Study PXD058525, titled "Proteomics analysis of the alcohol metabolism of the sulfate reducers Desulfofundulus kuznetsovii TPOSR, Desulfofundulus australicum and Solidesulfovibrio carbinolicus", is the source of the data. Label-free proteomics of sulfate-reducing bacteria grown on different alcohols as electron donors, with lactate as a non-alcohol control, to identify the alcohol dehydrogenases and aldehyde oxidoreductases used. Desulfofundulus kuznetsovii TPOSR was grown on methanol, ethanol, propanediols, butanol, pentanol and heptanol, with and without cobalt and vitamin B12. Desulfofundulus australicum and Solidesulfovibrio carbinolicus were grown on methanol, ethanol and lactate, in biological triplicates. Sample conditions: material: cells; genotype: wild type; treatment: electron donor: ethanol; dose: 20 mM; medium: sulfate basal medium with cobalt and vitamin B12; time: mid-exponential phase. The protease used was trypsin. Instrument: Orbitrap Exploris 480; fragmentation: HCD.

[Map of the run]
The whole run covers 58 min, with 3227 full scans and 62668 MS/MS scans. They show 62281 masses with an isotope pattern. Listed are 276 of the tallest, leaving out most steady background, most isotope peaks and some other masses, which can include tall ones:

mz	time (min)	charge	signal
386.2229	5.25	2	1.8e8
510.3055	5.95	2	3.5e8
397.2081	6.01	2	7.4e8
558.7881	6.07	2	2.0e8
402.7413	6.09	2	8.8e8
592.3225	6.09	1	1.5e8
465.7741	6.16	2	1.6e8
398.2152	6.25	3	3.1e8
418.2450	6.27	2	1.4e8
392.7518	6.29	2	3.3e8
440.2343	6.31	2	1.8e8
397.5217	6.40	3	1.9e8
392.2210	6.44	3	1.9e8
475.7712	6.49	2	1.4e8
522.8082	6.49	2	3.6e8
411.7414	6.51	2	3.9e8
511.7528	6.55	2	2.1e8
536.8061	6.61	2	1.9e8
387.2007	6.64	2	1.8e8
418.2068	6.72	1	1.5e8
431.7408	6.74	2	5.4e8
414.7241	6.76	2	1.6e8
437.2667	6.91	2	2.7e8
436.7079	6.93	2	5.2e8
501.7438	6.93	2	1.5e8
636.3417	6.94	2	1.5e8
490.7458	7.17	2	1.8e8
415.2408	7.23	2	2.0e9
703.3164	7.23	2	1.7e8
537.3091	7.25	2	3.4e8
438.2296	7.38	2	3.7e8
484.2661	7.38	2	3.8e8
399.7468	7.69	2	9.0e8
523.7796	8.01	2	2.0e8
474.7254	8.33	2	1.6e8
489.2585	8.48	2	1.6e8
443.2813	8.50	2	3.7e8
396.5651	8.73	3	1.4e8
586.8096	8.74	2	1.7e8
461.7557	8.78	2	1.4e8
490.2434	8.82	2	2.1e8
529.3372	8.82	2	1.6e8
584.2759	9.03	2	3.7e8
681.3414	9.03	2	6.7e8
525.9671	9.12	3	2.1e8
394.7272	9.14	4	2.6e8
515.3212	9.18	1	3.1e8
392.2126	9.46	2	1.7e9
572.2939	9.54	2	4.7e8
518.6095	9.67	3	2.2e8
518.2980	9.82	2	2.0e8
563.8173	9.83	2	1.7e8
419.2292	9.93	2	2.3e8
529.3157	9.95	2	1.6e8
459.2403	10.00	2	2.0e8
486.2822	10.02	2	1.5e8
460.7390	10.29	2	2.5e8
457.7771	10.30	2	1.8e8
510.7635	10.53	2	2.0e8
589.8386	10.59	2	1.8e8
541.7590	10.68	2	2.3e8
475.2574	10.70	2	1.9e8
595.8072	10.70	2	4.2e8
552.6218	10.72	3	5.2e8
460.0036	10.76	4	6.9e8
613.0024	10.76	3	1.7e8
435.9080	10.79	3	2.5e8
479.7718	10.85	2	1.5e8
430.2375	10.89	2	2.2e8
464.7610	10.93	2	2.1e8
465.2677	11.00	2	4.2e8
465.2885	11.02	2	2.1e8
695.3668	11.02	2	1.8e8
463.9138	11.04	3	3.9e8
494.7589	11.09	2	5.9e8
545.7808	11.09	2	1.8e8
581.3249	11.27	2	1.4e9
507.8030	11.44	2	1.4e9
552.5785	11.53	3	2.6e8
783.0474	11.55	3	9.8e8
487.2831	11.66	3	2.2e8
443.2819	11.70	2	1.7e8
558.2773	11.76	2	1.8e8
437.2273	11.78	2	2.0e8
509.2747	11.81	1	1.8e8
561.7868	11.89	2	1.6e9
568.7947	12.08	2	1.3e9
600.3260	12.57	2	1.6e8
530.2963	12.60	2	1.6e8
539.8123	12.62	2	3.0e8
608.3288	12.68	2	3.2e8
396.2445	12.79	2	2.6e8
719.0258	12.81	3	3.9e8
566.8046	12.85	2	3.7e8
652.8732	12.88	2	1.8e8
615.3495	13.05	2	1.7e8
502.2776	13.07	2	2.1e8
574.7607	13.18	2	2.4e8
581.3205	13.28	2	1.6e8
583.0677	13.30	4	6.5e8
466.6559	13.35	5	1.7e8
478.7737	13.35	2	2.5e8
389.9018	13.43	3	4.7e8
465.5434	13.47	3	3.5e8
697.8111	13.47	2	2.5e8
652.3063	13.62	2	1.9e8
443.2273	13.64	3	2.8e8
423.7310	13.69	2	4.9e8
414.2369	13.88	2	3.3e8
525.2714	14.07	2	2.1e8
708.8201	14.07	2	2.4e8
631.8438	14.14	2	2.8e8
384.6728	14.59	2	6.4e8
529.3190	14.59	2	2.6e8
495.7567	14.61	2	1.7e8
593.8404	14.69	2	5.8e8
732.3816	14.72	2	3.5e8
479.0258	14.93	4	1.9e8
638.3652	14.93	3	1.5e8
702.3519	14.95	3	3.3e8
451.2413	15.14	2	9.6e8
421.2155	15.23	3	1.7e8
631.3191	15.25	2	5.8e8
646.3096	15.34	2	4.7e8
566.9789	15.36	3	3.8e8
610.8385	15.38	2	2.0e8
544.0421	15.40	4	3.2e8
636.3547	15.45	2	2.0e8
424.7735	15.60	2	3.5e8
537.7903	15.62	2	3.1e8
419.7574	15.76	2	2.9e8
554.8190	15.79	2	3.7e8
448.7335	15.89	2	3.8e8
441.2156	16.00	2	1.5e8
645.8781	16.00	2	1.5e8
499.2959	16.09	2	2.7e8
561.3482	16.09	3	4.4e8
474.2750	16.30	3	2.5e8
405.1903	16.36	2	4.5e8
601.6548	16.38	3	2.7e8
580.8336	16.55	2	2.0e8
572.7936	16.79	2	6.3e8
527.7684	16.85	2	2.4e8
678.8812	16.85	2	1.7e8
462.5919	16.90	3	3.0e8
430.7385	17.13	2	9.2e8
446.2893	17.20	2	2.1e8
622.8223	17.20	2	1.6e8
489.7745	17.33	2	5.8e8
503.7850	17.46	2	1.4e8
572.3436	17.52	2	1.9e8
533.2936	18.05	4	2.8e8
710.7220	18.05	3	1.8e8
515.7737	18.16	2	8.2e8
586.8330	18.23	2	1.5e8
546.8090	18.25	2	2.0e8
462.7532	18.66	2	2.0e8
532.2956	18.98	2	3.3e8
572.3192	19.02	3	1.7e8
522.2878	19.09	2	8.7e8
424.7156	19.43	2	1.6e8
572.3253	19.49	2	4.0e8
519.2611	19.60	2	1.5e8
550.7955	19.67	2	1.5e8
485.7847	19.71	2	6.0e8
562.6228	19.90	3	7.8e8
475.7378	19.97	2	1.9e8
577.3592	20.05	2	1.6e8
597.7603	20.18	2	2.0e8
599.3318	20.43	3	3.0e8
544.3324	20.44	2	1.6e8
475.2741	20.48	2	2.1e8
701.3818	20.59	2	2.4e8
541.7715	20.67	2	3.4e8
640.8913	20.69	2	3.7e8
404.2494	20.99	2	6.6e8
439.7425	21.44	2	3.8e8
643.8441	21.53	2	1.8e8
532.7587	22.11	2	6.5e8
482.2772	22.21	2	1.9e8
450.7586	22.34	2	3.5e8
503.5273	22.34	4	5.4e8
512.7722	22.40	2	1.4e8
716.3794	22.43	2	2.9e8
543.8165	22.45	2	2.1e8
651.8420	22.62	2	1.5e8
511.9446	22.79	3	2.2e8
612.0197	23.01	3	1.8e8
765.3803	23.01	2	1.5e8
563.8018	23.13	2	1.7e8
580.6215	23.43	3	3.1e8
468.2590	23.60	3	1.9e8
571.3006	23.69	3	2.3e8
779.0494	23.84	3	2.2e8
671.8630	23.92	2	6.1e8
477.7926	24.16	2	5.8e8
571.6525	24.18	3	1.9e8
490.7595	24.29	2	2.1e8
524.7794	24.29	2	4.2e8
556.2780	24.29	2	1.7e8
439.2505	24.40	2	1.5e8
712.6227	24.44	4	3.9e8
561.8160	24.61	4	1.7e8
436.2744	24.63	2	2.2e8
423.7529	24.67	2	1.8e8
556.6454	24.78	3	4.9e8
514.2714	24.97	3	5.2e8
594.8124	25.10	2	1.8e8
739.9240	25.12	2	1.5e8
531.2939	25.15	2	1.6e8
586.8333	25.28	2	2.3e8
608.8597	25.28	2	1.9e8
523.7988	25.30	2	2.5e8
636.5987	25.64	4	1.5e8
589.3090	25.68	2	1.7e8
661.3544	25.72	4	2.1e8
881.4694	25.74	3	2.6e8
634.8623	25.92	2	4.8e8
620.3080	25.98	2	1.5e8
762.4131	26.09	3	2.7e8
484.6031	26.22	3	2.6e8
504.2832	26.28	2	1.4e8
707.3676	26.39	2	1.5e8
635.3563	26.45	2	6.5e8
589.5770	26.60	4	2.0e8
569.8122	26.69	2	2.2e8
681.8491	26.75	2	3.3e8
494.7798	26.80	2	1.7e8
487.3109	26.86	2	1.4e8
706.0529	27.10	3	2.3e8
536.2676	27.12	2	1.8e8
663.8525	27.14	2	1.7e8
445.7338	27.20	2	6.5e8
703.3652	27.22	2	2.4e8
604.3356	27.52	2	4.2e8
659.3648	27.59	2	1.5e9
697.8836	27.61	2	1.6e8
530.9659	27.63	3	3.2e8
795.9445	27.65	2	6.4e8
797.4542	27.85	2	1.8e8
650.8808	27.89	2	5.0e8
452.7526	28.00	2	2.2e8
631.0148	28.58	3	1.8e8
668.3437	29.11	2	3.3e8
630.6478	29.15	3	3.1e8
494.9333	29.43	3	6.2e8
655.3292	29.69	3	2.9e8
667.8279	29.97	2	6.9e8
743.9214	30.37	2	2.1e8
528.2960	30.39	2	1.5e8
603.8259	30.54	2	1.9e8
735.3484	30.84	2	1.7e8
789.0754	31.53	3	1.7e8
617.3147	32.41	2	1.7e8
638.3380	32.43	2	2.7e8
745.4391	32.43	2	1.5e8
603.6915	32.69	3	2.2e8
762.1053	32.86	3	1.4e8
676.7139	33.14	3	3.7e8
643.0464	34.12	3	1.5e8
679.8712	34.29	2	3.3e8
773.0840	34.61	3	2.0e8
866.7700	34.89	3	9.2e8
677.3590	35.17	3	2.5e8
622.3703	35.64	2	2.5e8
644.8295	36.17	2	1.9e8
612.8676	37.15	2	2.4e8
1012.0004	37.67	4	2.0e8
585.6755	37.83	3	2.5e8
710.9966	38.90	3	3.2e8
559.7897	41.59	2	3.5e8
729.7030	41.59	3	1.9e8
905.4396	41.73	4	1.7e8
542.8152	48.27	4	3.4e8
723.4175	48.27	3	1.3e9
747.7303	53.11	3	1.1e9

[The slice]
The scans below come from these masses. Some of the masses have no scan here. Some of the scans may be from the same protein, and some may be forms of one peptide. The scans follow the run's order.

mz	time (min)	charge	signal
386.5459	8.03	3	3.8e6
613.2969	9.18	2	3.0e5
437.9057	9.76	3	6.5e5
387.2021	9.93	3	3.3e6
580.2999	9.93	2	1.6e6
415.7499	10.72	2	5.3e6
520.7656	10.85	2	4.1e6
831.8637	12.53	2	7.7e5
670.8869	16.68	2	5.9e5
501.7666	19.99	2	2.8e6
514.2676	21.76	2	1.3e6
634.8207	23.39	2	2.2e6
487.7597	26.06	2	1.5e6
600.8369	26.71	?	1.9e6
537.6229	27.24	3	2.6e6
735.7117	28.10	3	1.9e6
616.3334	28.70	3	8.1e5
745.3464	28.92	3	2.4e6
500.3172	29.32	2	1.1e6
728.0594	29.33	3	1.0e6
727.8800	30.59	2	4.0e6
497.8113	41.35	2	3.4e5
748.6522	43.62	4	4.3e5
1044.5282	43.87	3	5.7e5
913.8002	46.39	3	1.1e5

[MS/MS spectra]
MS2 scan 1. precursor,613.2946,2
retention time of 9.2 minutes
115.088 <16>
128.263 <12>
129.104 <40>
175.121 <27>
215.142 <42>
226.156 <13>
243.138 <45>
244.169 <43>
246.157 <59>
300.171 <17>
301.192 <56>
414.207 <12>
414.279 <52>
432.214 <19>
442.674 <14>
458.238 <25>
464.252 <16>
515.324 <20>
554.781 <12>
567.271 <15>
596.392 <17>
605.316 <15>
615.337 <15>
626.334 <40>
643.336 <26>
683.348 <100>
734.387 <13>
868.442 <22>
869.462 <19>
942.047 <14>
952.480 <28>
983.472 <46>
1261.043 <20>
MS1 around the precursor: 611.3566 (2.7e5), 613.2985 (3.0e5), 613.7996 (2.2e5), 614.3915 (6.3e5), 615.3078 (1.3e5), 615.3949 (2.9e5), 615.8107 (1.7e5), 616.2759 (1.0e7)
Peptide call: LEDGQGPAPDAR 0.90
Identified fragments: 175.121 -> y1; 215.142 -> a2; 243.138 -> b2; 246.157 -> y2; 458.238 -> y4; 626.334 -> y6; 683.348 -> y7; 868.442 -> y9; 983.472 -> y10

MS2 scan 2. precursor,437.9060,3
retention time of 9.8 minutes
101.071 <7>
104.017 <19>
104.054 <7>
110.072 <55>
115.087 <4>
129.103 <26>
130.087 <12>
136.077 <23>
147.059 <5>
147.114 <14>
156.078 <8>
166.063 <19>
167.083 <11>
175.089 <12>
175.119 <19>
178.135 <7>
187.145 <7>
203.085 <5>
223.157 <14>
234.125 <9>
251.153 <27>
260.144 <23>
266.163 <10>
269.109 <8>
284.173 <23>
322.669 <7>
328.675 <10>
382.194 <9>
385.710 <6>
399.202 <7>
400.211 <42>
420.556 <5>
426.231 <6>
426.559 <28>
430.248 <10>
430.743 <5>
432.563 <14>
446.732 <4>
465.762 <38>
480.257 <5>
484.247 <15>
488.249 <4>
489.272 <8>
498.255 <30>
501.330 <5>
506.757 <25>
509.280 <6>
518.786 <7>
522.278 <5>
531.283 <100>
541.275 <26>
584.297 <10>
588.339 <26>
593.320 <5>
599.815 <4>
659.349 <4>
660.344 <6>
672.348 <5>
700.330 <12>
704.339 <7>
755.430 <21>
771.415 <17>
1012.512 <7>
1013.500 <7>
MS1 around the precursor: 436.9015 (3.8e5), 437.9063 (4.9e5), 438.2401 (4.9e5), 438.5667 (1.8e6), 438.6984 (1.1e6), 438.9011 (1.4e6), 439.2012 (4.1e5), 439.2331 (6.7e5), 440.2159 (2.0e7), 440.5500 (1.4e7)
Peptide call: LHMAATADAVRR 0.95
Identified fragments: 104.054 -> immonium M; 110.072 -> immonium H; 175.119 -> y1; 223.157 -> a2; 251.153 -> b2; 382.194 -> b3; 400.211 -> y11³⁺; 430.248 -> y8²⁺; 465.762 -> y9²⁺; 501.330 -> y4; 522.278 -> y10-H2O²⁺; 531.283 -> y10²⁺; 599.815 -> y11²⁺; 771.415 -> y7-NH3

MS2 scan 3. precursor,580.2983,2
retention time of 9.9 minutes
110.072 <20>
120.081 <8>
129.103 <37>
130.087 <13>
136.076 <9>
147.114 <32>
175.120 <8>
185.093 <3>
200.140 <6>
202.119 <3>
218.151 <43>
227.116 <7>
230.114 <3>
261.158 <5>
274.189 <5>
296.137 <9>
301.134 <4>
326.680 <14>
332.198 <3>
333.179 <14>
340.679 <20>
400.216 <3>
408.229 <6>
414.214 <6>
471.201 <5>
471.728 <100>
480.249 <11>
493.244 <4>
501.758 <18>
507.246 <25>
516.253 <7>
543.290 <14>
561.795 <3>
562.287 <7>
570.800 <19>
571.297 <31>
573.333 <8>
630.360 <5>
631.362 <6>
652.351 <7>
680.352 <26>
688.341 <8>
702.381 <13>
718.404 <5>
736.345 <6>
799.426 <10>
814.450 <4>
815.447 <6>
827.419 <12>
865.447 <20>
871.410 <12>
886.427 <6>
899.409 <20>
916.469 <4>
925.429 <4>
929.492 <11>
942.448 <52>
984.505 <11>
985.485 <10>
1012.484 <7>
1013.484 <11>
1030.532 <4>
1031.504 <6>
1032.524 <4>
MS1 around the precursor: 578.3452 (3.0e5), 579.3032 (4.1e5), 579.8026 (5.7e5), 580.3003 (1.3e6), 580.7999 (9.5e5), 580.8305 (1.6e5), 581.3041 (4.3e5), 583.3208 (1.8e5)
Peptide call: SRLDAHFDAK 0.99
Identified fragments: 110.072 -> immonium H; 120.081 -> immonium F; 129.103 -> y1-H2O; 130.087 -> y1-NH3; 147.114 -> y1; 200.140 -> y2-H2O; 218.151 -> y2; 227.116 -> b2-NH3; 333.179 -> y3; 340.679 -> b6²⁺; 414.214 -> b7²⁺; 471.201 -> int(DAHF); 471.728 -> b8²⁺; 480.249 -> y4; 507.246 -> b9²⁺; 543.290 -> b5; 571.297 -> precursor-H2O²⁺; 680.352 -> b6; 688.341 -> y6; 799.426 -> a7; 827.419 -> b7; 925.429 -> b8-NH3; 942.448 -> b8; 985.485 -> a9; 1013.484 -> b9

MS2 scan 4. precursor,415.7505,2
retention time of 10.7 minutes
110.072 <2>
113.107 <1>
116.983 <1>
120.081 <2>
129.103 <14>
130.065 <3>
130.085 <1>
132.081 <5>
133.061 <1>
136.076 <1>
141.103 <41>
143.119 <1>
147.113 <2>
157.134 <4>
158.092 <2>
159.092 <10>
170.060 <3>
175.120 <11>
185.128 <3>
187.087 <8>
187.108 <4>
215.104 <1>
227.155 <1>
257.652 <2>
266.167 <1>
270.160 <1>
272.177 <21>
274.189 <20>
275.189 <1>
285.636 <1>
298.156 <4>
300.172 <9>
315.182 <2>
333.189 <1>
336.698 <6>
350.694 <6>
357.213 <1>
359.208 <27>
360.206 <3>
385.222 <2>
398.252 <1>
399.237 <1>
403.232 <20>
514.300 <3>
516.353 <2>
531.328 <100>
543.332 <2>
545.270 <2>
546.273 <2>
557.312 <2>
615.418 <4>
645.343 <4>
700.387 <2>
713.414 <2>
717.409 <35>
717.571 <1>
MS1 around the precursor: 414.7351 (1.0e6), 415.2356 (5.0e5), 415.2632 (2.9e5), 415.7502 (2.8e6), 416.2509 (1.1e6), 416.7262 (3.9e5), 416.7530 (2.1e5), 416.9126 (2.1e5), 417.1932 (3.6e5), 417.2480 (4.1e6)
Peptide call: unknown

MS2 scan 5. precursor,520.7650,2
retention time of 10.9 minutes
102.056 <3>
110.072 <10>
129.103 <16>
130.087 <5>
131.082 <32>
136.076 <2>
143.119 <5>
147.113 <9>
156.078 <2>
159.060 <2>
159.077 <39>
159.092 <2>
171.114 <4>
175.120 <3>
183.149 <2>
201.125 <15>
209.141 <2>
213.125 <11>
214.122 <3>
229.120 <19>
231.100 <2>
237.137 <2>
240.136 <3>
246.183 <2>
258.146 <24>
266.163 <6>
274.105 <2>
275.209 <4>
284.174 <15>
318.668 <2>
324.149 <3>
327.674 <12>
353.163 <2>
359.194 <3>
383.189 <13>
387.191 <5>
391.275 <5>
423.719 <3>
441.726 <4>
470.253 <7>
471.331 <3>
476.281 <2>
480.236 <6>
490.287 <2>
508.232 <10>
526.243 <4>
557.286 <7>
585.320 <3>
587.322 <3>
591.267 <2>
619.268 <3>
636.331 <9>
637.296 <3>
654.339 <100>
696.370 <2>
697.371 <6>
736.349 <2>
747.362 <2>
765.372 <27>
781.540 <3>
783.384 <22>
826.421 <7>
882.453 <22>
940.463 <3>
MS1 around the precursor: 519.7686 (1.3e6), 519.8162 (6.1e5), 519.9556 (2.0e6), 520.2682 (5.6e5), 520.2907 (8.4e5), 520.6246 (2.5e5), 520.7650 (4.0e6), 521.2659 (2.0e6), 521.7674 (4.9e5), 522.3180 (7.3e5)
Peptide call: SAVEPSWHK 0.99
Identified fragments: 102.056 -> immonium E; 110.072 -> immonium H; 129.103 -> y1-H2O; 130.087 -> y1-NH3; 131.082 -> a2; 143.119 -> int(AV-CO); 147.113 -> y1; 159.077 -> b2; 159.092 -> immonium W; 171.114 -> int(AV); 201.125 -> int(VE-CO); 229.120 -> int(VE); 240.136 -> b3-H2O; 258.146 -> b3; 266.163 -> y2-H2O; 284.174 -> y2; 318.668 -> y5-H2O²⁺; 324.149 -> int(WH); 327.674 -> y5²⁺; 359.194 -> a4; 383.189 -> y6-H2O²⁺; 387.191 -> b4; 441.726 -> y7²⁺; 470.253 -> y3; 508.232 -> int(PSWH); 557.286 -> y4; 636.331 -> y5-H2O; 654.339 -> y5; 765.372 -> y6-H2O; 783.384 -> y6; 882.453 -> y7

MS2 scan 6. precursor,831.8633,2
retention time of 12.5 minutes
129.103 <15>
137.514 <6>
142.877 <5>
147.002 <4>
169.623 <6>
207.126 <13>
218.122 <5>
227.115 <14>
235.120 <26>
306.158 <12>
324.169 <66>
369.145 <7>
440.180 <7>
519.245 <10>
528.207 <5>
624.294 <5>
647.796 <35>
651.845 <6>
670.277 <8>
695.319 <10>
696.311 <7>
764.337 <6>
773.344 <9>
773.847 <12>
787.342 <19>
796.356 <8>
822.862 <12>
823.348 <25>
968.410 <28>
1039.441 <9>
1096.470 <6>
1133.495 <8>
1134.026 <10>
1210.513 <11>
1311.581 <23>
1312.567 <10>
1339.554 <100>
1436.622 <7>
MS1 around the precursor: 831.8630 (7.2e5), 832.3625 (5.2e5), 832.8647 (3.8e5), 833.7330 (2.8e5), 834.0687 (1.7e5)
Peptide call: [Gln->pyro-Glu]-QAADAADRADAGNEPHA 0.99
Identified fragments: 207.126 -> int(PH-CO); 227.115 -> y2; 235.120 -> int(PH); 306.158 -> y3-H2O; 324.169 -> y3; 369.145 -> b4; 440.180 -> b5; 519.245 -> y10²⁺; 647.796 -> y13²⁺; 670.277 -> b14²⁺; 695.319 -> y7; 696.311 -> y14-H2O²⁺; 764.337 -> b8-H2O; 787.342 -> b16²⁺; 822.862 -> precursor-H2O²⁺; 823.348 -> precursor-NH3²⁺; 968.410 -> b10; 1039.441 -> b11; 1096.470 -> b12; 1210.513 -> b13; 1339.554 -> b14; 1436.622 -> b15

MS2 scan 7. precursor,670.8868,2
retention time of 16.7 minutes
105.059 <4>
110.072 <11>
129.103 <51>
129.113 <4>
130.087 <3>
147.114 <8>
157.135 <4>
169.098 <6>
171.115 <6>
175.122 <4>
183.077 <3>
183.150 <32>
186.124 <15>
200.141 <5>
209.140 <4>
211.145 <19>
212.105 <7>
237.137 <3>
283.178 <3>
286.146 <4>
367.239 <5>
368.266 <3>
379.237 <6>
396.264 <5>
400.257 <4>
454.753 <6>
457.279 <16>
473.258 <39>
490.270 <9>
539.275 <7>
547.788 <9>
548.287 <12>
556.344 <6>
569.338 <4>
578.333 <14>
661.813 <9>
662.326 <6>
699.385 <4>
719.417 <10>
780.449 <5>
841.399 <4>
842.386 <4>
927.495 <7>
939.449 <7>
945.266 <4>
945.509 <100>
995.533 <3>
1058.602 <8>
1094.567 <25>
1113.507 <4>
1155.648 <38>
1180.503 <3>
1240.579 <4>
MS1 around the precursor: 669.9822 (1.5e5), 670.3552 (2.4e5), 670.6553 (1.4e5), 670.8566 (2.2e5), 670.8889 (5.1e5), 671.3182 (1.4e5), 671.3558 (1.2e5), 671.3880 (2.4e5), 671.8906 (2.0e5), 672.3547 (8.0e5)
Peptide call: GKPLPEYVGPGVK 0.99
Identified fragments: 129.103 -> y1-H2O; 130.087 -> y1-NH3; 147.114 -> y1; 169.098 -> b2-NH3; 183.150 -> int(PL-CO); 186.124 -> b2; 211.145 -> int(PL); 212.105 -> int(GPG); 283.178 -> b3; 368.266 -> a4; 379.237 -> b4-NH3; 396.264 -> b4; 400.257 -> y4; 457.279 -> y5; 473.258 -> y9²⁺; 556.344 -> y6; 578.333 -> y11²⁺; 719.417 -> y7; 927.495 -> y9-H2O; 945.509 -> y9; 1058.602 -> y10; 1155.648 -> y11

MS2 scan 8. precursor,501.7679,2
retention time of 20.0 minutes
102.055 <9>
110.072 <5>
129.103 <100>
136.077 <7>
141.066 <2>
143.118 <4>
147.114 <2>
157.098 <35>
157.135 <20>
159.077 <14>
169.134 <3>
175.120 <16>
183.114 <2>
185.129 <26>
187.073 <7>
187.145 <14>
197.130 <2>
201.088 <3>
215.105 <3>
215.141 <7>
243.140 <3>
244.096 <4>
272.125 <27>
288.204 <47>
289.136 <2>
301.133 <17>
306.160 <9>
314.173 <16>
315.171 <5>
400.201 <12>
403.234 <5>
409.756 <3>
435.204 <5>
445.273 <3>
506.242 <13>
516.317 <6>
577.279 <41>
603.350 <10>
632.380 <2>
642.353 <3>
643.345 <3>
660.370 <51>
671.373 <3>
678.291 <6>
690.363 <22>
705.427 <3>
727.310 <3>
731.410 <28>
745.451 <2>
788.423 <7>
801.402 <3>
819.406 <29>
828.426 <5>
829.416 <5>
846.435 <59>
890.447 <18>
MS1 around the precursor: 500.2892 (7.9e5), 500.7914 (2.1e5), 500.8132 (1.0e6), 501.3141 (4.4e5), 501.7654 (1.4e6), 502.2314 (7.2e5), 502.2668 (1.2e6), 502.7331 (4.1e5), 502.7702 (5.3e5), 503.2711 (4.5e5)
Peptide call: GVDAGSLDIR 0.99
Identified fragments: 129.103 -> a2; 157.098 -> b2; 159.077 -> int(DA-CO); 175.120 -> y1; 187.073 -> int(DA); 215.105 -> int(VD); 244.096 -> int(DAG); 272.125 -> b3; 288.204 -> y2; 403.234 -> y3; 516.317 -> y4; 603.350 -> y5; 643.345 -> y6-NH3; 660.370 -> y6; 731.410 -> y7; 829.416 -> y8-NH3; 846.435 -> y8

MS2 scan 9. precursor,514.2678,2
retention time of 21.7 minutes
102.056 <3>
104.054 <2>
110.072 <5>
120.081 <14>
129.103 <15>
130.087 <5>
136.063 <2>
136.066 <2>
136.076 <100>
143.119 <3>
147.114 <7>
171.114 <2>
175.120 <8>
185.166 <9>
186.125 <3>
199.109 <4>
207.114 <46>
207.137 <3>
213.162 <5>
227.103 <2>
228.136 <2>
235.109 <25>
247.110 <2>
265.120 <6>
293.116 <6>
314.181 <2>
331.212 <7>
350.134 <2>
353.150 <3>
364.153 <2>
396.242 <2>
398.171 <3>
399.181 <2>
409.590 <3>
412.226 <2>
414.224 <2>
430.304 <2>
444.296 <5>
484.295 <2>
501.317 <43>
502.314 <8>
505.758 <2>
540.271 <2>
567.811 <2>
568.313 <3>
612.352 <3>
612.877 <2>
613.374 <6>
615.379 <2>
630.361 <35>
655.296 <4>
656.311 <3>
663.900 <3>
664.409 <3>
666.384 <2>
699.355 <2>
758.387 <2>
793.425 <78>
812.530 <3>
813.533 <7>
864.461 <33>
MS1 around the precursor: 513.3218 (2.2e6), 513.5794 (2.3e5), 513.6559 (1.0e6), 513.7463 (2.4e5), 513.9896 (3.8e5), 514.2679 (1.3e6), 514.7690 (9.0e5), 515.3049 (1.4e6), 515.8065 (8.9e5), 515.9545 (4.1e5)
Peptide call: YAYEGLGVR 0.99
Identified fragments: 102.056 -> immonium E; 136.076 -> immonium Y; 143.119 -> int(GL-CO); 171.114 -> int(GL); 175.120 -> y1; 207.114 -> a2; 228.136 -> int(GLG); 235.109 -> b2; 265.120 -> int(YE-CO); 293.116 -> int(YE); 314.181 -> y3-NH3; 331.212 -> y3; 350.134 -> int(YEG); 364.153 -> int(AYE); 398.171 -> b3; 444.296 -> y4; 484.295 -> y5-NH3; 501.317 -> y5; 505.758 -> precursor-NH3²⁺; 612.352 -> y6-H2O; 630.361 -> y6; 793.425 -> y7; 864.461 -> y8

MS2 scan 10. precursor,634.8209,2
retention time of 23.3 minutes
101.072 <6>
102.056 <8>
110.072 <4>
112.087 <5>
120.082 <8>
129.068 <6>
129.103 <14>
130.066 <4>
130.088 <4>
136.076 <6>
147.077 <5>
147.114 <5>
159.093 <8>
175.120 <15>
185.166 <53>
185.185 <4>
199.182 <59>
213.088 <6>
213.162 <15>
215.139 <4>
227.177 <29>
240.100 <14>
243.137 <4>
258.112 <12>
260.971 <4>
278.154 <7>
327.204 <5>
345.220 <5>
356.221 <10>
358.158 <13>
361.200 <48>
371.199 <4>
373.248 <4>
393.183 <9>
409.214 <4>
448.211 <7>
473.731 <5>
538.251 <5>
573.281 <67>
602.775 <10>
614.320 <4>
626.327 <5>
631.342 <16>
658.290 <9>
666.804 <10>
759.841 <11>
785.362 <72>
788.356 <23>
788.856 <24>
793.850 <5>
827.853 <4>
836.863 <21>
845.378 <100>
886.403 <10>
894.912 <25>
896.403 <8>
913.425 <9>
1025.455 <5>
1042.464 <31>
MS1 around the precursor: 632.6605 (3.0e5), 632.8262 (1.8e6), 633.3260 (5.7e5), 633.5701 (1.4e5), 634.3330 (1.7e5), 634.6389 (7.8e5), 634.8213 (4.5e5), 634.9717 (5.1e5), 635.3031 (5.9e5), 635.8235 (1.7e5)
Peptide call: LIEQPDPDWR 0.99
Identified fragments: 101.072 -> immonium Q; 102.056 -> immonium E; 112.087 -> immonium R-NH3; 159.093 -> immonium W; 175.120 -> y1; 199.182 -> a2; 213.088 -> int(PD); 215.139 -> int(IE-CO); 227.177 -> b2; 240.100 -> int(EQ-H2O); 243.137 -> int(IE); 258.112 -> int(EQ); 356.221 -> b3; 361.200 -> y2; 393.183 -> y6²⁺; 448.211 -> y7-H2O²⁺; 573.281 -> y4; 785.362 -> y6; 896.403 -> y7-NH3; 913.425 -> y7; 1042.464 -> y8

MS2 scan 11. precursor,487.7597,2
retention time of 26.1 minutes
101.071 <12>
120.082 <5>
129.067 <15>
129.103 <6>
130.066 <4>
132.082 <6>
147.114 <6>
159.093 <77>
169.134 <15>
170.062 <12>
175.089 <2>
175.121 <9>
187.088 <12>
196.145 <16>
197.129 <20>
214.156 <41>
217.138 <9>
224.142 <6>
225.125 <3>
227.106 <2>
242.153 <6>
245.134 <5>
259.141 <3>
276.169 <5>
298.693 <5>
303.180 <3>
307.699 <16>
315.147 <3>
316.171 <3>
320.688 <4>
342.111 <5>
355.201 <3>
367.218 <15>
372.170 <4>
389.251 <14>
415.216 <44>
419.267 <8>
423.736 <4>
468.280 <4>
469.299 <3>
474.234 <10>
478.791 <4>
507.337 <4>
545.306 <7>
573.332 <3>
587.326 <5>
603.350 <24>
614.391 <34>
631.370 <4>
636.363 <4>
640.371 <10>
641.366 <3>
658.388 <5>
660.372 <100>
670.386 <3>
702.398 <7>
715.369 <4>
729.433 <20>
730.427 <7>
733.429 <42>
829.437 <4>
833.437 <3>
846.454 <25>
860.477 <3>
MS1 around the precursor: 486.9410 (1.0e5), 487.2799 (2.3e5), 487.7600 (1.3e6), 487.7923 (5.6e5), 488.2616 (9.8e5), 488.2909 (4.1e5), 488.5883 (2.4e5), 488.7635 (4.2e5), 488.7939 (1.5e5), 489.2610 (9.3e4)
Peptide call: GAWGDVLTR 0.99
Identified fragments: 101.071 -> a2; 129.067 -> b2; 159.093 -> immonium W; 175.121 -> y1; 259.141 -> y2-NH3; 276.169 -> y2; 315.147 -> b3; 372.170 -> b4; 389.251 -> y3; 415.216 -> y7-NH3²⁺; 603.350 -> y5; 660.372 -> y6; 846.454 -> y7

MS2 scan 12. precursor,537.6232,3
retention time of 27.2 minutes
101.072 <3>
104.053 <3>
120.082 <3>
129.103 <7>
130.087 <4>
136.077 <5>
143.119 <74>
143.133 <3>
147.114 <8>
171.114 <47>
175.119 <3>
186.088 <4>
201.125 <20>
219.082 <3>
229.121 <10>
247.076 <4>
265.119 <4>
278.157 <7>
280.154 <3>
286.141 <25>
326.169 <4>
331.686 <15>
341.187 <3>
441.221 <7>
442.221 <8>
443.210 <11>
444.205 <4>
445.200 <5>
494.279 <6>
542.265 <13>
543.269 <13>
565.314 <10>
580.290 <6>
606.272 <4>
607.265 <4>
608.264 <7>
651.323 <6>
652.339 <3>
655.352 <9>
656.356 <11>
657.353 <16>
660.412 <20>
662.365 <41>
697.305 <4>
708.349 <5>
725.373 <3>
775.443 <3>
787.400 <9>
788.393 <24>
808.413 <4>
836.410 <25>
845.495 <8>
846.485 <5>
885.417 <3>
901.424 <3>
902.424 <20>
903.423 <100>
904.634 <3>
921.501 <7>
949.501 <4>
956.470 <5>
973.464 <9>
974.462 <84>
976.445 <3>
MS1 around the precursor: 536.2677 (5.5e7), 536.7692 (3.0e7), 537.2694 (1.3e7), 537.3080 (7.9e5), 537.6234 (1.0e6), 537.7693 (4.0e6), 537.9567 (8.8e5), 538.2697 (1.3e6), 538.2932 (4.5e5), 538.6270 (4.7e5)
Peptide call: RFFEAGQLPAYVGR 0.99
Identified fragments: 101.072 -> immonium Q; 120.082 -> immonium F; 136.077 -> immonium Y; 175.119 -> y1; 326.169 -> b5²⁺; 331.686 -> y6²⁺; 494.279 -> y4; 565.314 -> y5; 580.290 -> b4; 651.323 -> b5; 662.365 -> y6; 708.349 -> b6; 775.443 -> y7; 808.413 -> a7; 836.410 -> b7; 921.501 -> a8; 949.501 -> b8
Further peaks fit a co-eluting peptide: VADMLTYMK, 2+, precursor 536.27. Ions: 147.114 -> y1; 171.114 -> b2; 278.157 -> y2; 286.141 -> b3; 441.221 -> y3; 542.265 -> y4; 655.352 -> y5; 901.424 -> y7

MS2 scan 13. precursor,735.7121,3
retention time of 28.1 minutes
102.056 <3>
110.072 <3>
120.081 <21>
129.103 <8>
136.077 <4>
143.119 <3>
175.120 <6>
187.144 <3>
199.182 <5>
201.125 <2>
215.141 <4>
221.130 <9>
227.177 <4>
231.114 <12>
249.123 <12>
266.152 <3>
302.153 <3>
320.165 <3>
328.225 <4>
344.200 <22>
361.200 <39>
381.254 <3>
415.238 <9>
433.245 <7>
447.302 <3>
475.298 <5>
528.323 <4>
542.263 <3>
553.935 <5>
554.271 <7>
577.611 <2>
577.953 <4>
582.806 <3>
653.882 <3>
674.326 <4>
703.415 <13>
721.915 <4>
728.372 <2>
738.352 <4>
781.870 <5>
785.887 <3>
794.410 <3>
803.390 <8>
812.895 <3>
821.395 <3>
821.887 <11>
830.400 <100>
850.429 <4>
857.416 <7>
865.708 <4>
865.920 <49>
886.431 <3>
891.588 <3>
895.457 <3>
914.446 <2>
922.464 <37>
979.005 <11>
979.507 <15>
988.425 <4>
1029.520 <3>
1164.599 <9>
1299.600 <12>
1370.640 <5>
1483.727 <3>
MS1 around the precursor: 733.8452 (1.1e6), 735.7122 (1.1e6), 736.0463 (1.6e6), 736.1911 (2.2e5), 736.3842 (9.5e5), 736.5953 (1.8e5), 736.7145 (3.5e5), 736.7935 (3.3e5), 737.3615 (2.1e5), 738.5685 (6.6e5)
Peptide call: FTILAPSQATAVSDNGRDWR 0.99
Identified fragments: 120.081 -> immonium F; 175.120 -> y1; 187.144 -> int(TI-CO); 199.182 -> int(IL-CO); 215.141 -> int(TI); 221.130 -> a2; 227.177 -> int(IL); 231.114 -> b2-H2O; 249.123 -> b2; 328.225 -> int(TIL); 344.200 -> b3-H2O; 361.200 -> y2; 447.302 -> a4; 475.298 -> b4; 528.323 -> b5-H2O; 674.326 -> y12²⁺; 738.352 -> y13²⁺; 781.870 -> y14²⁺; 803.390 -> y6; 821.395 -> y15-H2O²⁺; 821.887 -> y15-NH3²⁺; 830.400 -> y15²⁺; 857.416 -> y16-NH3²⁺; 865.920 -> y16²⁺; 914.446 -> b18-NH3²⁺; 922.464 -> y17²⁺; 979.005 -> y18²⁺; 979.507 -> y18²⁺ iso1; 988.425 -> y8-NH3; 1029.520 -> y19²⁺

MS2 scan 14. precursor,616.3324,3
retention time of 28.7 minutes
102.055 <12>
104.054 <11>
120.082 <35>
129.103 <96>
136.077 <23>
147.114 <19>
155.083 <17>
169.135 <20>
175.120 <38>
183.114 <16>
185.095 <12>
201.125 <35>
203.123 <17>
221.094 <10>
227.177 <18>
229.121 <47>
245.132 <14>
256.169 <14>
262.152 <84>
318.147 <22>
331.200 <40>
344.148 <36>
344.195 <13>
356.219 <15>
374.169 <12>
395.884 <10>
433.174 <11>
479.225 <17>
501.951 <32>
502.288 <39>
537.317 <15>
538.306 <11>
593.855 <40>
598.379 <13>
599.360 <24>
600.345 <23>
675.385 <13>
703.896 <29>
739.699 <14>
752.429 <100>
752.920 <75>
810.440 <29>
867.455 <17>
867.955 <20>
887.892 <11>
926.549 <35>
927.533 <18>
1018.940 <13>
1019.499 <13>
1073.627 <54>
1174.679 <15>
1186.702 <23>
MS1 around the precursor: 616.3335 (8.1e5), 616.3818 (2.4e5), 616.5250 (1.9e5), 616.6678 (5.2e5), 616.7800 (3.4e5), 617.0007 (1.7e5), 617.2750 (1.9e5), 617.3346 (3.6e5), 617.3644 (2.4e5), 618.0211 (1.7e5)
Peptide call: LDDPGYLFGTRPLAPSK 0.99
Identified fragments: 120.082 -> immonium F; 129.103 -> y1-H2O; 136.077 -> immonium Y; 147.114 -> y1; 155.083 -> int(PG); 185.095 -> int(PS); 201.125 -> a2; 221.094 -> int(GY); 229.121 -> b2; 318.147 -> int(PGY); 331.200 -> y3; 344.148 -> b3; 433.174 -> int(DPGY); 501.951 -> y14³⁺; 502.288 -> y14³⁺ iso1; 537.317 -> y10²⁺; 593.855 -> y11²⁺; 675.385 -> y12²⁺; 703.896 -> y13²⁺; 752.429 -> y14²⁺; 867.455 -> y16²⁺; 867.955 -> y16²⁺ iso1; 926.549 -> y9; 1073.627 -> y10; 1186.702 -> y11

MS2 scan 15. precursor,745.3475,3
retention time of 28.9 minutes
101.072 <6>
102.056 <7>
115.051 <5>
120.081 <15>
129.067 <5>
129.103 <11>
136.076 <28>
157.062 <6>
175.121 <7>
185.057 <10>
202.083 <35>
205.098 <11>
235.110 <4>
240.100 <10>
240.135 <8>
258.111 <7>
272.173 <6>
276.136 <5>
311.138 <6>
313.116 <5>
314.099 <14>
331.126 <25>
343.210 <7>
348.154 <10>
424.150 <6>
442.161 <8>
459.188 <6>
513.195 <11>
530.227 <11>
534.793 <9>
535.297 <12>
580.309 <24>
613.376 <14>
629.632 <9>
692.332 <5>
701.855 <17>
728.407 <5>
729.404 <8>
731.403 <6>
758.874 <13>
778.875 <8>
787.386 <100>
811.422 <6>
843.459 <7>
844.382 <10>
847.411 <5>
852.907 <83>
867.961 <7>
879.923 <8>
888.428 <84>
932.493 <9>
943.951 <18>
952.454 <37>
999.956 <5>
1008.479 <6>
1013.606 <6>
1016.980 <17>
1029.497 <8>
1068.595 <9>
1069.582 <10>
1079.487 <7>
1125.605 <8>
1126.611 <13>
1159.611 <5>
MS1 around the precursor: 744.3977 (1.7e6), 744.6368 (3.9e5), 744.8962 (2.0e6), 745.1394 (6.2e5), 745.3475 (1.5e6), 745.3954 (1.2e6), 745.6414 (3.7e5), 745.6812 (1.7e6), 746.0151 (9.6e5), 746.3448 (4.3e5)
Peptide call: SNEQAMGNGADIWETMARPR 0.99
Identified fragments: 101.072 -> immonium Q; 102.056 -> immonium E; 129.067 -> int(GA); 175.121 -> y1; 185.057 -> b2-NH3; 202.083 -> b2; 240.100 -> int(EQ-H2O); 258.111 -> int(EQ); 272.173 -> y2; 313.116 -> b3-H2O; 314.099 -> b3-NH3; 331.126 -> b3; 442.161 -> b4-NH3; 459.188 -> b4; 513.195 -> b5-NH3; 530.227 -> b5; 580.309 -> y9²⁺; 701.855 -> y12²⁺; 731.403 -> y6; 758.874 -> y13²⁺; 778.875 -> y14-NH3²⁺; 787.386 -> y14²⁺; 852.907 -> y15²⁺; 888.428 -> y16²⁺; 943.951 -> y17-NH3²⁺; 952.454 -> y17²⁺; 1016.980 -> y18²⁺; 1029.497 -> y8-NH3; 1159.611 -> y9

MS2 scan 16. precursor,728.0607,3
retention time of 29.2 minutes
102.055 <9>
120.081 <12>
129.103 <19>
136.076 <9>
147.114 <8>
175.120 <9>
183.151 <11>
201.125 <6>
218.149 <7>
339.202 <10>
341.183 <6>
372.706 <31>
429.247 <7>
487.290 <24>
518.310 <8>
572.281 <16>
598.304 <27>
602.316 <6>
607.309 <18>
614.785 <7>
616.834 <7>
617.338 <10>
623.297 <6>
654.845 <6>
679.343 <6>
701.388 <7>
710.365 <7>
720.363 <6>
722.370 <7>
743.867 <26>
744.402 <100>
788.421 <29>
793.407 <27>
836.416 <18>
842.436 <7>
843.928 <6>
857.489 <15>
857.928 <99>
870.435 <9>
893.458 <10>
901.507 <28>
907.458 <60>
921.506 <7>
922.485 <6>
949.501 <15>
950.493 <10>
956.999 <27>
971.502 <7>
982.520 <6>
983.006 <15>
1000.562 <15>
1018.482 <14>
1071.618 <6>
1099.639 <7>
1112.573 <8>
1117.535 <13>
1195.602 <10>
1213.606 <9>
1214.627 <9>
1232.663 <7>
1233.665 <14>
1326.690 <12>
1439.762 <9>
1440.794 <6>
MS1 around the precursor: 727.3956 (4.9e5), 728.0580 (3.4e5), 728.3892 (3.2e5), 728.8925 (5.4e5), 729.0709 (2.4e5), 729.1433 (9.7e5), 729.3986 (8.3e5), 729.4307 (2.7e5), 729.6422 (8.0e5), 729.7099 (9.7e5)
Peptide call: RFFEAGQLPAYVGREIEAK at M+1 0.75
Identified fragments: 102.055 -> immonium E; 120.081 -> immonium F; 129.103 -> y1-H2O; 136.076 -> immonium Y; 147.114 -> y1; 201.125 -> y2-NH3; 218.149 -> y2; 616.834 -> y11²⁺; 617.338 -> y11²⁺ iso1; 710.365 -> b13-NH3²⁺; 788.421 -> b14-NH3²⁺; 836.416 -> b7; 901.507 -> y8; 949.501 -> b8; 982.520 -> b17²⁺; 1232.663 -> y11; 1233.665 -> y11 iso1

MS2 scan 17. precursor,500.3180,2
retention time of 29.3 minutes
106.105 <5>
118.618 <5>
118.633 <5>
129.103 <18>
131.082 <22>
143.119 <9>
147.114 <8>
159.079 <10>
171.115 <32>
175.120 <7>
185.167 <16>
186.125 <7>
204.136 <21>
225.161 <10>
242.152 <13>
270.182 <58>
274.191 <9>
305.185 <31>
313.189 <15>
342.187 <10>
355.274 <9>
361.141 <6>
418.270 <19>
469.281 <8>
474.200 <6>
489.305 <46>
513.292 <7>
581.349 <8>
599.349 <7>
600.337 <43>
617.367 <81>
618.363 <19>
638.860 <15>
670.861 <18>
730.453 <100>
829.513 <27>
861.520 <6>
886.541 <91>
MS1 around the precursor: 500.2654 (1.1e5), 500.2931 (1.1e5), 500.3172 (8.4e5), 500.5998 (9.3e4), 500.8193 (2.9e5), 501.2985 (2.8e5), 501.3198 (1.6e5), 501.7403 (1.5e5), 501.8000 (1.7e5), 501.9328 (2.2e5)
Peptide call: LGVIQALTGK 0.99
Identified fragments: 129.103 -> y1-H2O; 131.082 -> int(TG-CO); 143.119 -> a2; 147.114 -> y1; 159.079 -> int(TG); 171.115 -> b2; 186.125 -> y2-H2O; 204.136 -> y2; 242.152 -> int(IQ); 270.182 -> b3; 305.185 -> y3; 313.189 -> int(IQA); 418.270 -> y4; 489.305 -> y5; 599.349 -> y6-H2O; 600.337 -> y6-NH3; 617.367 -> y6; 730.453 -> y7; 829.513 -> y8; 886.541 -> y9

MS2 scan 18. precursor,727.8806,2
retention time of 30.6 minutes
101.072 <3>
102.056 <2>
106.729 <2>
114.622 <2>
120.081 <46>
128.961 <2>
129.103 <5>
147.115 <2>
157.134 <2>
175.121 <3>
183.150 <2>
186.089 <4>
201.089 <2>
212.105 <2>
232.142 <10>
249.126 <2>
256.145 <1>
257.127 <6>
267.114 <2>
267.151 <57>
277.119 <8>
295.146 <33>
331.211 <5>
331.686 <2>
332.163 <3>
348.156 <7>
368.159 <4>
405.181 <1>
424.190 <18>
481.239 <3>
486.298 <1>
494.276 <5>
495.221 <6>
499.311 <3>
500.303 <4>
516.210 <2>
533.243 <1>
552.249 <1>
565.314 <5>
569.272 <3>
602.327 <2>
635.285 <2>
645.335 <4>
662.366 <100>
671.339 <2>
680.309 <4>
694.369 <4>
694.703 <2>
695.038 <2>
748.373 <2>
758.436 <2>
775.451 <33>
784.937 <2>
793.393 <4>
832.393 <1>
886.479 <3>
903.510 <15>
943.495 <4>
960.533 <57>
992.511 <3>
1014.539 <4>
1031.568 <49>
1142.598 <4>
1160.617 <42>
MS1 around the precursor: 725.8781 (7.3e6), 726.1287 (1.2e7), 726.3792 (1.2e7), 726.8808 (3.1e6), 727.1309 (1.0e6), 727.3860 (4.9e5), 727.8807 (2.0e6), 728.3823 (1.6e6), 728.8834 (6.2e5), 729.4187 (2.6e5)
Against scan 12, the neutral mass is about 156.10 Da lighter. Shared peaks include scan 12's y1, y4, y5, y6, y6²⁺ and y7. Moved by the same mass: that scan's b4 to 424.190 (b3 here), b6 to 552.249 (b5 here), b7 to 680.309 (b6 here), b8 to 793.393 (b7 here).
Peptide call: FFEAGQLPAYVGR 0.99
Identified fragments: 101.072 -> immonium Q; 102.056 -> immonium E; 120.081 -> immonium F; 175.121 -> y1; 186.089 -> int(GQ); 201.089 -> int(EA); 232.142 -> y2; 249.126 -> int(FE-CO); 257.127 -> int(AGQ); 267.151 -> a2; 277.119 -> int(FE); 295.146 -> b2; 331.211 -> y3; 331.686 -> y6²⁺; 332.163 -> int(PAY); 348.156 -> int(FEA); 405.181 -> int(FEAG); 424.190 -> b3; 494.276 -> y4; 552.249 -> b5; 565.314 -> y5; 645.335 -> y6-NH3; 662.366 -> y6; 680.309 -> b6; 775.451 -> y7; 793.393 -> b7; 886.479 -> y8-NH3; 903.510 -> y8; 960.533 -> y9; 1014.539 -> y10-NH3; 1031.568 -> y10; 1142.598 -> y11-H2O; 1160.617 -> y11

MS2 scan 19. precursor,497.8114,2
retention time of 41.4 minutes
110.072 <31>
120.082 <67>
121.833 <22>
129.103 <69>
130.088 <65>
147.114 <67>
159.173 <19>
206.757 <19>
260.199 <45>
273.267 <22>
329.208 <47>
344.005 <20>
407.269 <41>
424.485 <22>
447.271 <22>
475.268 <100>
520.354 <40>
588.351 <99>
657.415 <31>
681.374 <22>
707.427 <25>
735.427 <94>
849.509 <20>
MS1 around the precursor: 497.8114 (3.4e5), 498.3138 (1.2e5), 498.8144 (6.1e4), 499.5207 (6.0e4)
Peptide call: [Gln->pyro-Glu]-QLLHLFLK 0.99
Identified fragments: 110.072 -> immonium H; 120.082 -> immonium F; 129.103 -> y1-H2O; 130.088 -> y1-NH3; 147.114 -> y1; 260.199 -> y2; 329.208 -> y5²⁺; 407.269 -> y3; 475.268 -> b4; 520.354 -> y4; 588.351 -> b5; 657.415 -> y5; 707.427 -> a6; 735.427 -> b6

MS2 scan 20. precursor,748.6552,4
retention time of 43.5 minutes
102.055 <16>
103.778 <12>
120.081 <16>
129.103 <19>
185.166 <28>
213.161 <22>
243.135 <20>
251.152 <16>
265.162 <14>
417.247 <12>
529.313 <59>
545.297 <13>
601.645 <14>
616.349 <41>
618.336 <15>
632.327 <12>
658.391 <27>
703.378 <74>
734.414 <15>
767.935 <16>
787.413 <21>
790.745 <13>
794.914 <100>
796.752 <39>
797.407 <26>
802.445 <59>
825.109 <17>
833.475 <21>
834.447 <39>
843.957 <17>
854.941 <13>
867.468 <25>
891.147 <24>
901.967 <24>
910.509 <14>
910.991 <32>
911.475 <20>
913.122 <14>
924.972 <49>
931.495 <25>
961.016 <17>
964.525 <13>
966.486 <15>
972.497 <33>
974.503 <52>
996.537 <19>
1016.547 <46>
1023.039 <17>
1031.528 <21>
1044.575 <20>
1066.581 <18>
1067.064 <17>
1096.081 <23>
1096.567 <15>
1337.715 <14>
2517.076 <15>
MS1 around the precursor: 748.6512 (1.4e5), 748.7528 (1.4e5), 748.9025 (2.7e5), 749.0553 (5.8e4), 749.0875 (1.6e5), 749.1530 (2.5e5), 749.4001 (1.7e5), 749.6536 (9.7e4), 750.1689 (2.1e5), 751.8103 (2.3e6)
Peptide call: HLGALLEVDEIFHNPYVLEVSSPGLSR 0.90
Identified fragments: 102.055 -> immonium E; 120.081 -> immonium F; 185.166 -> int(VL-CO); 213.161 -> int(VL); 243.135 -> int(LE); 251.152 -> b2; 265.162 -> y5²⁺; 417.247 -> b8²⁺; 529.313 -> y5; 616.349 -> y6; 703.378 -> y7; 794.914 -> b14²⁺; 802.445 -> y8; 924.972 -> b16²⁺; 931.495 -> y9; 974.503 -> b17²⁺; 1044.575 -> y10; 1337.715 -> b12

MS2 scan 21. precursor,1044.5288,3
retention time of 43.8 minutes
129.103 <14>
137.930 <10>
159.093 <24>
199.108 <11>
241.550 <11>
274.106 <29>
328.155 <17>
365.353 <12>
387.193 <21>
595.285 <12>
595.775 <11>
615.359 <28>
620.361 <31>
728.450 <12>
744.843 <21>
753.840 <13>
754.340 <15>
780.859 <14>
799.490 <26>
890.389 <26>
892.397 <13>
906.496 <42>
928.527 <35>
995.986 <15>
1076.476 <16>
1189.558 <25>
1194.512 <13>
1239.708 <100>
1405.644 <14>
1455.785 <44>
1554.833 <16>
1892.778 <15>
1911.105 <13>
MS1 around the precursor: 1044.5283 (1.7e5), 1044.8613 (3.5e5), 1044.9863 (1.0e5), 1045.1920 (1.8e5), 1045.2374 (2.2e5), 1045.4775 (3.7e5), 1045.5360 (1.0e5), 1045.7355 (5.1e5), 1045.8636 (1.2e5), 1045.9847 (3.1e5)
Peptide call: FGRDPEGMWLSETAVDTPTLEALAQAGIR 0.90
Identified fragments: 159.093 -> immonium W; 199.108 -> int(TP); 387.193 -> int(TAVD); 595.285 -> b10²⁺; 615.359 -> y6; 620.361 -> y12²⁺; 728.450 -> y7; 744.843 -> b13-H2O²⁺; 753.840 -> b13²⁺; 754.340 -> b13²⁺ iso1; 780.859 -> b14-NH3²⁺; 799.490 -> y8; 890.389 -> b8; 928.527 -> y9; 1076.476 -> b9; 1189.558 -> b10; 1239.708 -> y12; 1405.644 -> b12; 1455.785 -> y14; 1554.833 -> y15

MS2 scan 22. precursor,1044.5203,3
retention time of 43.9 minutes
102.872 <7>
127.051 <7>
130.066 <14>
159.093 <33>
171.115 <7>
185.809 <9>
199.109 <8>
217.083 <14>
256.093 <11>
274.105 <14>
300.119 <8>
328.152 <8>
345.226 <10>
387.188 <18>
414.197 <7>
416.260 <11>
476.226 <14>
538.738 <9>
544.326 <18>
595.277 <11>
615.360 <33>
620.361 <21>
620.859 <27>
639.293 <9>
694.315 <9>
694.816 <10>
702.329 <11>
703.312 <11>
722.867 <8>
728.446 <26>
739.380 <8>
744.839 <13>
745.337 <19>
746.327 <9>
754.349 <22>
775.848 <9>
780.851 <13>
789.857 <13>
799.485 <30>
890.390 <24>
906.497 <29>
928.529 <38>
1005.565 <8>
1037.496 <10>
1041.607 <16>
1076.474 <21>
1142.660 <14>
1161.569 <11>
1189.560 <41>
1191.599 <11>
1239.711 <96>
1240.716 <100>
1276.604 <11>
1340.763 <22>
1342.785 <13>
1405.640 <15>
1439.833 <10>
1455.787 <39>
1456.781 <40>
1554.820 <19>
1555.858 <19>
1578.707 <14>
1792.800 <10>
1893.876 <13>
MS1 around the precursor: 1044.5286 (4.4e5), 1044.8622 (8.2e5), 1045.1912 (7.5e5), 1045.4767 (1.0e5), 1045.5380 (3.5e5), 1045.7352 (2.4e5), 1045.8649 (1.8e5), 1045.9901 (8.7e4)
The same precursor as scan 21 and at about the same time. Shared peaks include that scan's b12, y6, y7, y8, y9, y12, y12²⁺ and y14.
Peptide call: FGRDPEGMWLSETAVDTPTLEALAQAGIR 0.90
Identified fragments: 159.093 -> immonium W; 171.115 -> int(AV); 199.109 -> int(TP); 217.083 -> int(SE); 345.226 -> y3; 387.188 -> int(TAVD); 416.260 -> y4; 476.226 -> b4; 538.738 -> b9²⁺; 544.326 -> y5; 595.277 -> b10²⁺; 615.360 -> y6; 620.361 -> y12²⁺; 620.859 -> y12²⁺ iso1; 694.315 -> b12-H2O²⁺; 694.816 -> b12-NH3²⁺; 702.329 -> b6; 703.312 -> b12²⁺; 728.446 -> y7; 744.839 -> b13-H2O²⁺; 745.337 -> b13-NH3²⁺; 780.851 -> b14-NH3²⁺; 799.485 -> y8; 890.390 -> b8; 928.529 -> y9; 1041.607 -> y10; 1076.474 -> b9; 1142.660 -> y11; 1189.560 -> b10; 1239.711 -> y12; 1240.716 -> y12 iso1; 1276.604 -> b11; 1340.763 -> y13; 1405.640 -> b12; 1455.787 -> y14; 1456.781 -> y14 iso1

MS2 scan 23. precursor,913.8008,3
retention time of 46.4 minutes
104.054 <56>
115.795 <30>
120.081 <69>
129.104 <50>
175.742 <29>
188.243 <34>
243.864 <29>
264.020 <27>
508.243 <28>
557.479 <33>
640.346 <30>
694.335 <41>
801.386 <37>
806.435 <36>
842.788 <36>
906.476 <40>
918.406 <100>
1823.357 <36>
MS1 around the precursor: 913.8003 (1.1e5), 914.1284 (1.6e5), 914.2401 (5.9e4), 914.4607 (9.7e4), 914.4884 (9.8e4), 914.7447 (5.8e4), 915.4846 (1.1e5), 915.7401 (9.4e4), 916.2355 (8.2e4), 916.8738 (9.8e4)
Peptide call: none found

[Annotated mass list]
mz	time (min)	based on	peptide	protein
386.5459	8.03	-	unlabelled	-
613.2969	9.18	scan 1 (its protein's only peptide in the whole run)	LEDGQGPAPDAR	histidine kinase (A0A4P6HPK0) (rests on one peptide)
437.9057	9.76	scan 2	LHMAATADAVRR	Alpha-amylase/alpha-mannosidase (A0A4P6HQ37)
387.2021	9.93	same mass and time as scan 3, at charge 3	SRLDAHFDAK	Alpha-amylase/alpha-mannosidase (A0A4P6HQ37)
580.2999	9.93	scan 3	SRLDAHFDAK	Alpha-amylase/alpha-mannosidase (A0A4P6HQ37)
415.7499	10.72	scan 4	unlabelled	-
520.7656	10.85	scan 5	SAVEPSWHK	Uncharacterized protein (A0A4P6HN62)
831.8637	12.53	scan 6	[Gln->pyro-Glu]-QAADAADRADAGNEPHA	Uncharacterized protein (A0A4P6HN62)
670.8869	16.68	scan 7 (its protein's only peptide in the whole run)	GKPLPEYVGPGVK	L,D-transpeptidase (A0A4P6I1R9) (rests on one peptide)
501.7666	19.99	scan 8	GVDAGSLDIR	Alpha-amylase/alpha-mannosidase (A0A4P6HQ37)
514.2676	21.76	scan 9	YAYEGLGVR	ABC transporter substrate-binding protein (A0A4V0YRA8)
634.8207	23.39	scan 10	LIEQPDPDWR	Alpha-amylase/alpha-mannosidase (A0A4P6HQ37)
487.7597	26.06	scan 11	GAWGDVLTR	3D domain-containing protein (A0A4P6HMF0)
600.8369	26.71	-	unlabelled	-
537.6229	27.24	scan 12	RFFEAGQLPAYVGR	rimP
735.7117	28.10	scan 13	FTILAPSQATAVSDNGRDWR	Alpha-amylase/alpha-mannosidase (A0A4P6HQ37)
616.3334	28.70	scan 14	LDDPGYLFGTRPLAPSK	3D domain-containing protein (A0A4P6HMF0)
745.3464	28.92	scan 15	SNEQAMGNGADIWETMARPR	Alpha-amylase/alpha-mannosidase (A0A4P6HQ37)
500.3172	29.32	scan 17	LGVIQALTGK	ABC transporter substrate-binding protein (A0A4V0YRA8)
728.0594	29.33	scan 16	RFFEAGQLPAYVGREIEAK at M+1 (uncertain)	rimP, if the peptide is right
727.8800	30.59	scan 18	FFEAGQLPAYVGR	rimP
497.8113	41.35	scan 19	[Gln->pyro-Glu]-QLLHLFLK	Alpha-amylase/alpha-mannosidase (A0A4P6HQ37)
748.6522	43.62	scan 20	HLGALLEVDEIFHNPYVLEVSSPGLSR	rimP
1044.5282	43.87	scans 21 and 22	FGRDPEGMWLSETAVDTPTLEALAQAGIR	Alpha-amylase/alpha-mannosidase (A0A4P6HQ37)
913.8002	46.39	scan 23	unlabelled	-

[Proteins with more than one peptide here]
- Scans 2, 3, 8, 10, 13, 15, 19, 21 and 22: 8 peptides of Alpha-amylase/alpha-mannosidase (C3Y92_19115, A0A4P6HQ37, Solidesulfovibrio carbinolicus). These scans cover residues 142-200, 351-360, 391-402, 469-488, 666-673 and 696-705 of its 751 residues.
- Scans 5 and 6: 2 peptides of Uncharacterized protein (C3Y92_13520, A0A4P6HN62, Solidesulfovibrio carbinolicus). These scans cover residues 12-20 and 87-103 of its 103 residues.
- Scans 9 and 17: 2 peptides of ABC transporter substrate-binding protein (C3Y92_18665, A0A4V0YRA8, Solidesulfovibrio carbinolicus). These scans cover residues 50-59 and 182-190 of its 420 residues.
- Scans 11 and 14: 2 peptides of 3D domain-containing protein (C3Y92_13685, A0A4P6HMF0, Solidesulfovibrio carbinolicus). These scans cover residues 52-68 and 92-100 of its 168 residues.
- Scans 12, 18 and 20: 3 peptides of Ribosome maturation factor RimP (rimP, A0A4P6HIA5, Solidesulfovibrio carbinolicus). These scans cover residues 70-110 of its 189 residues. Scan 16 may belong here too.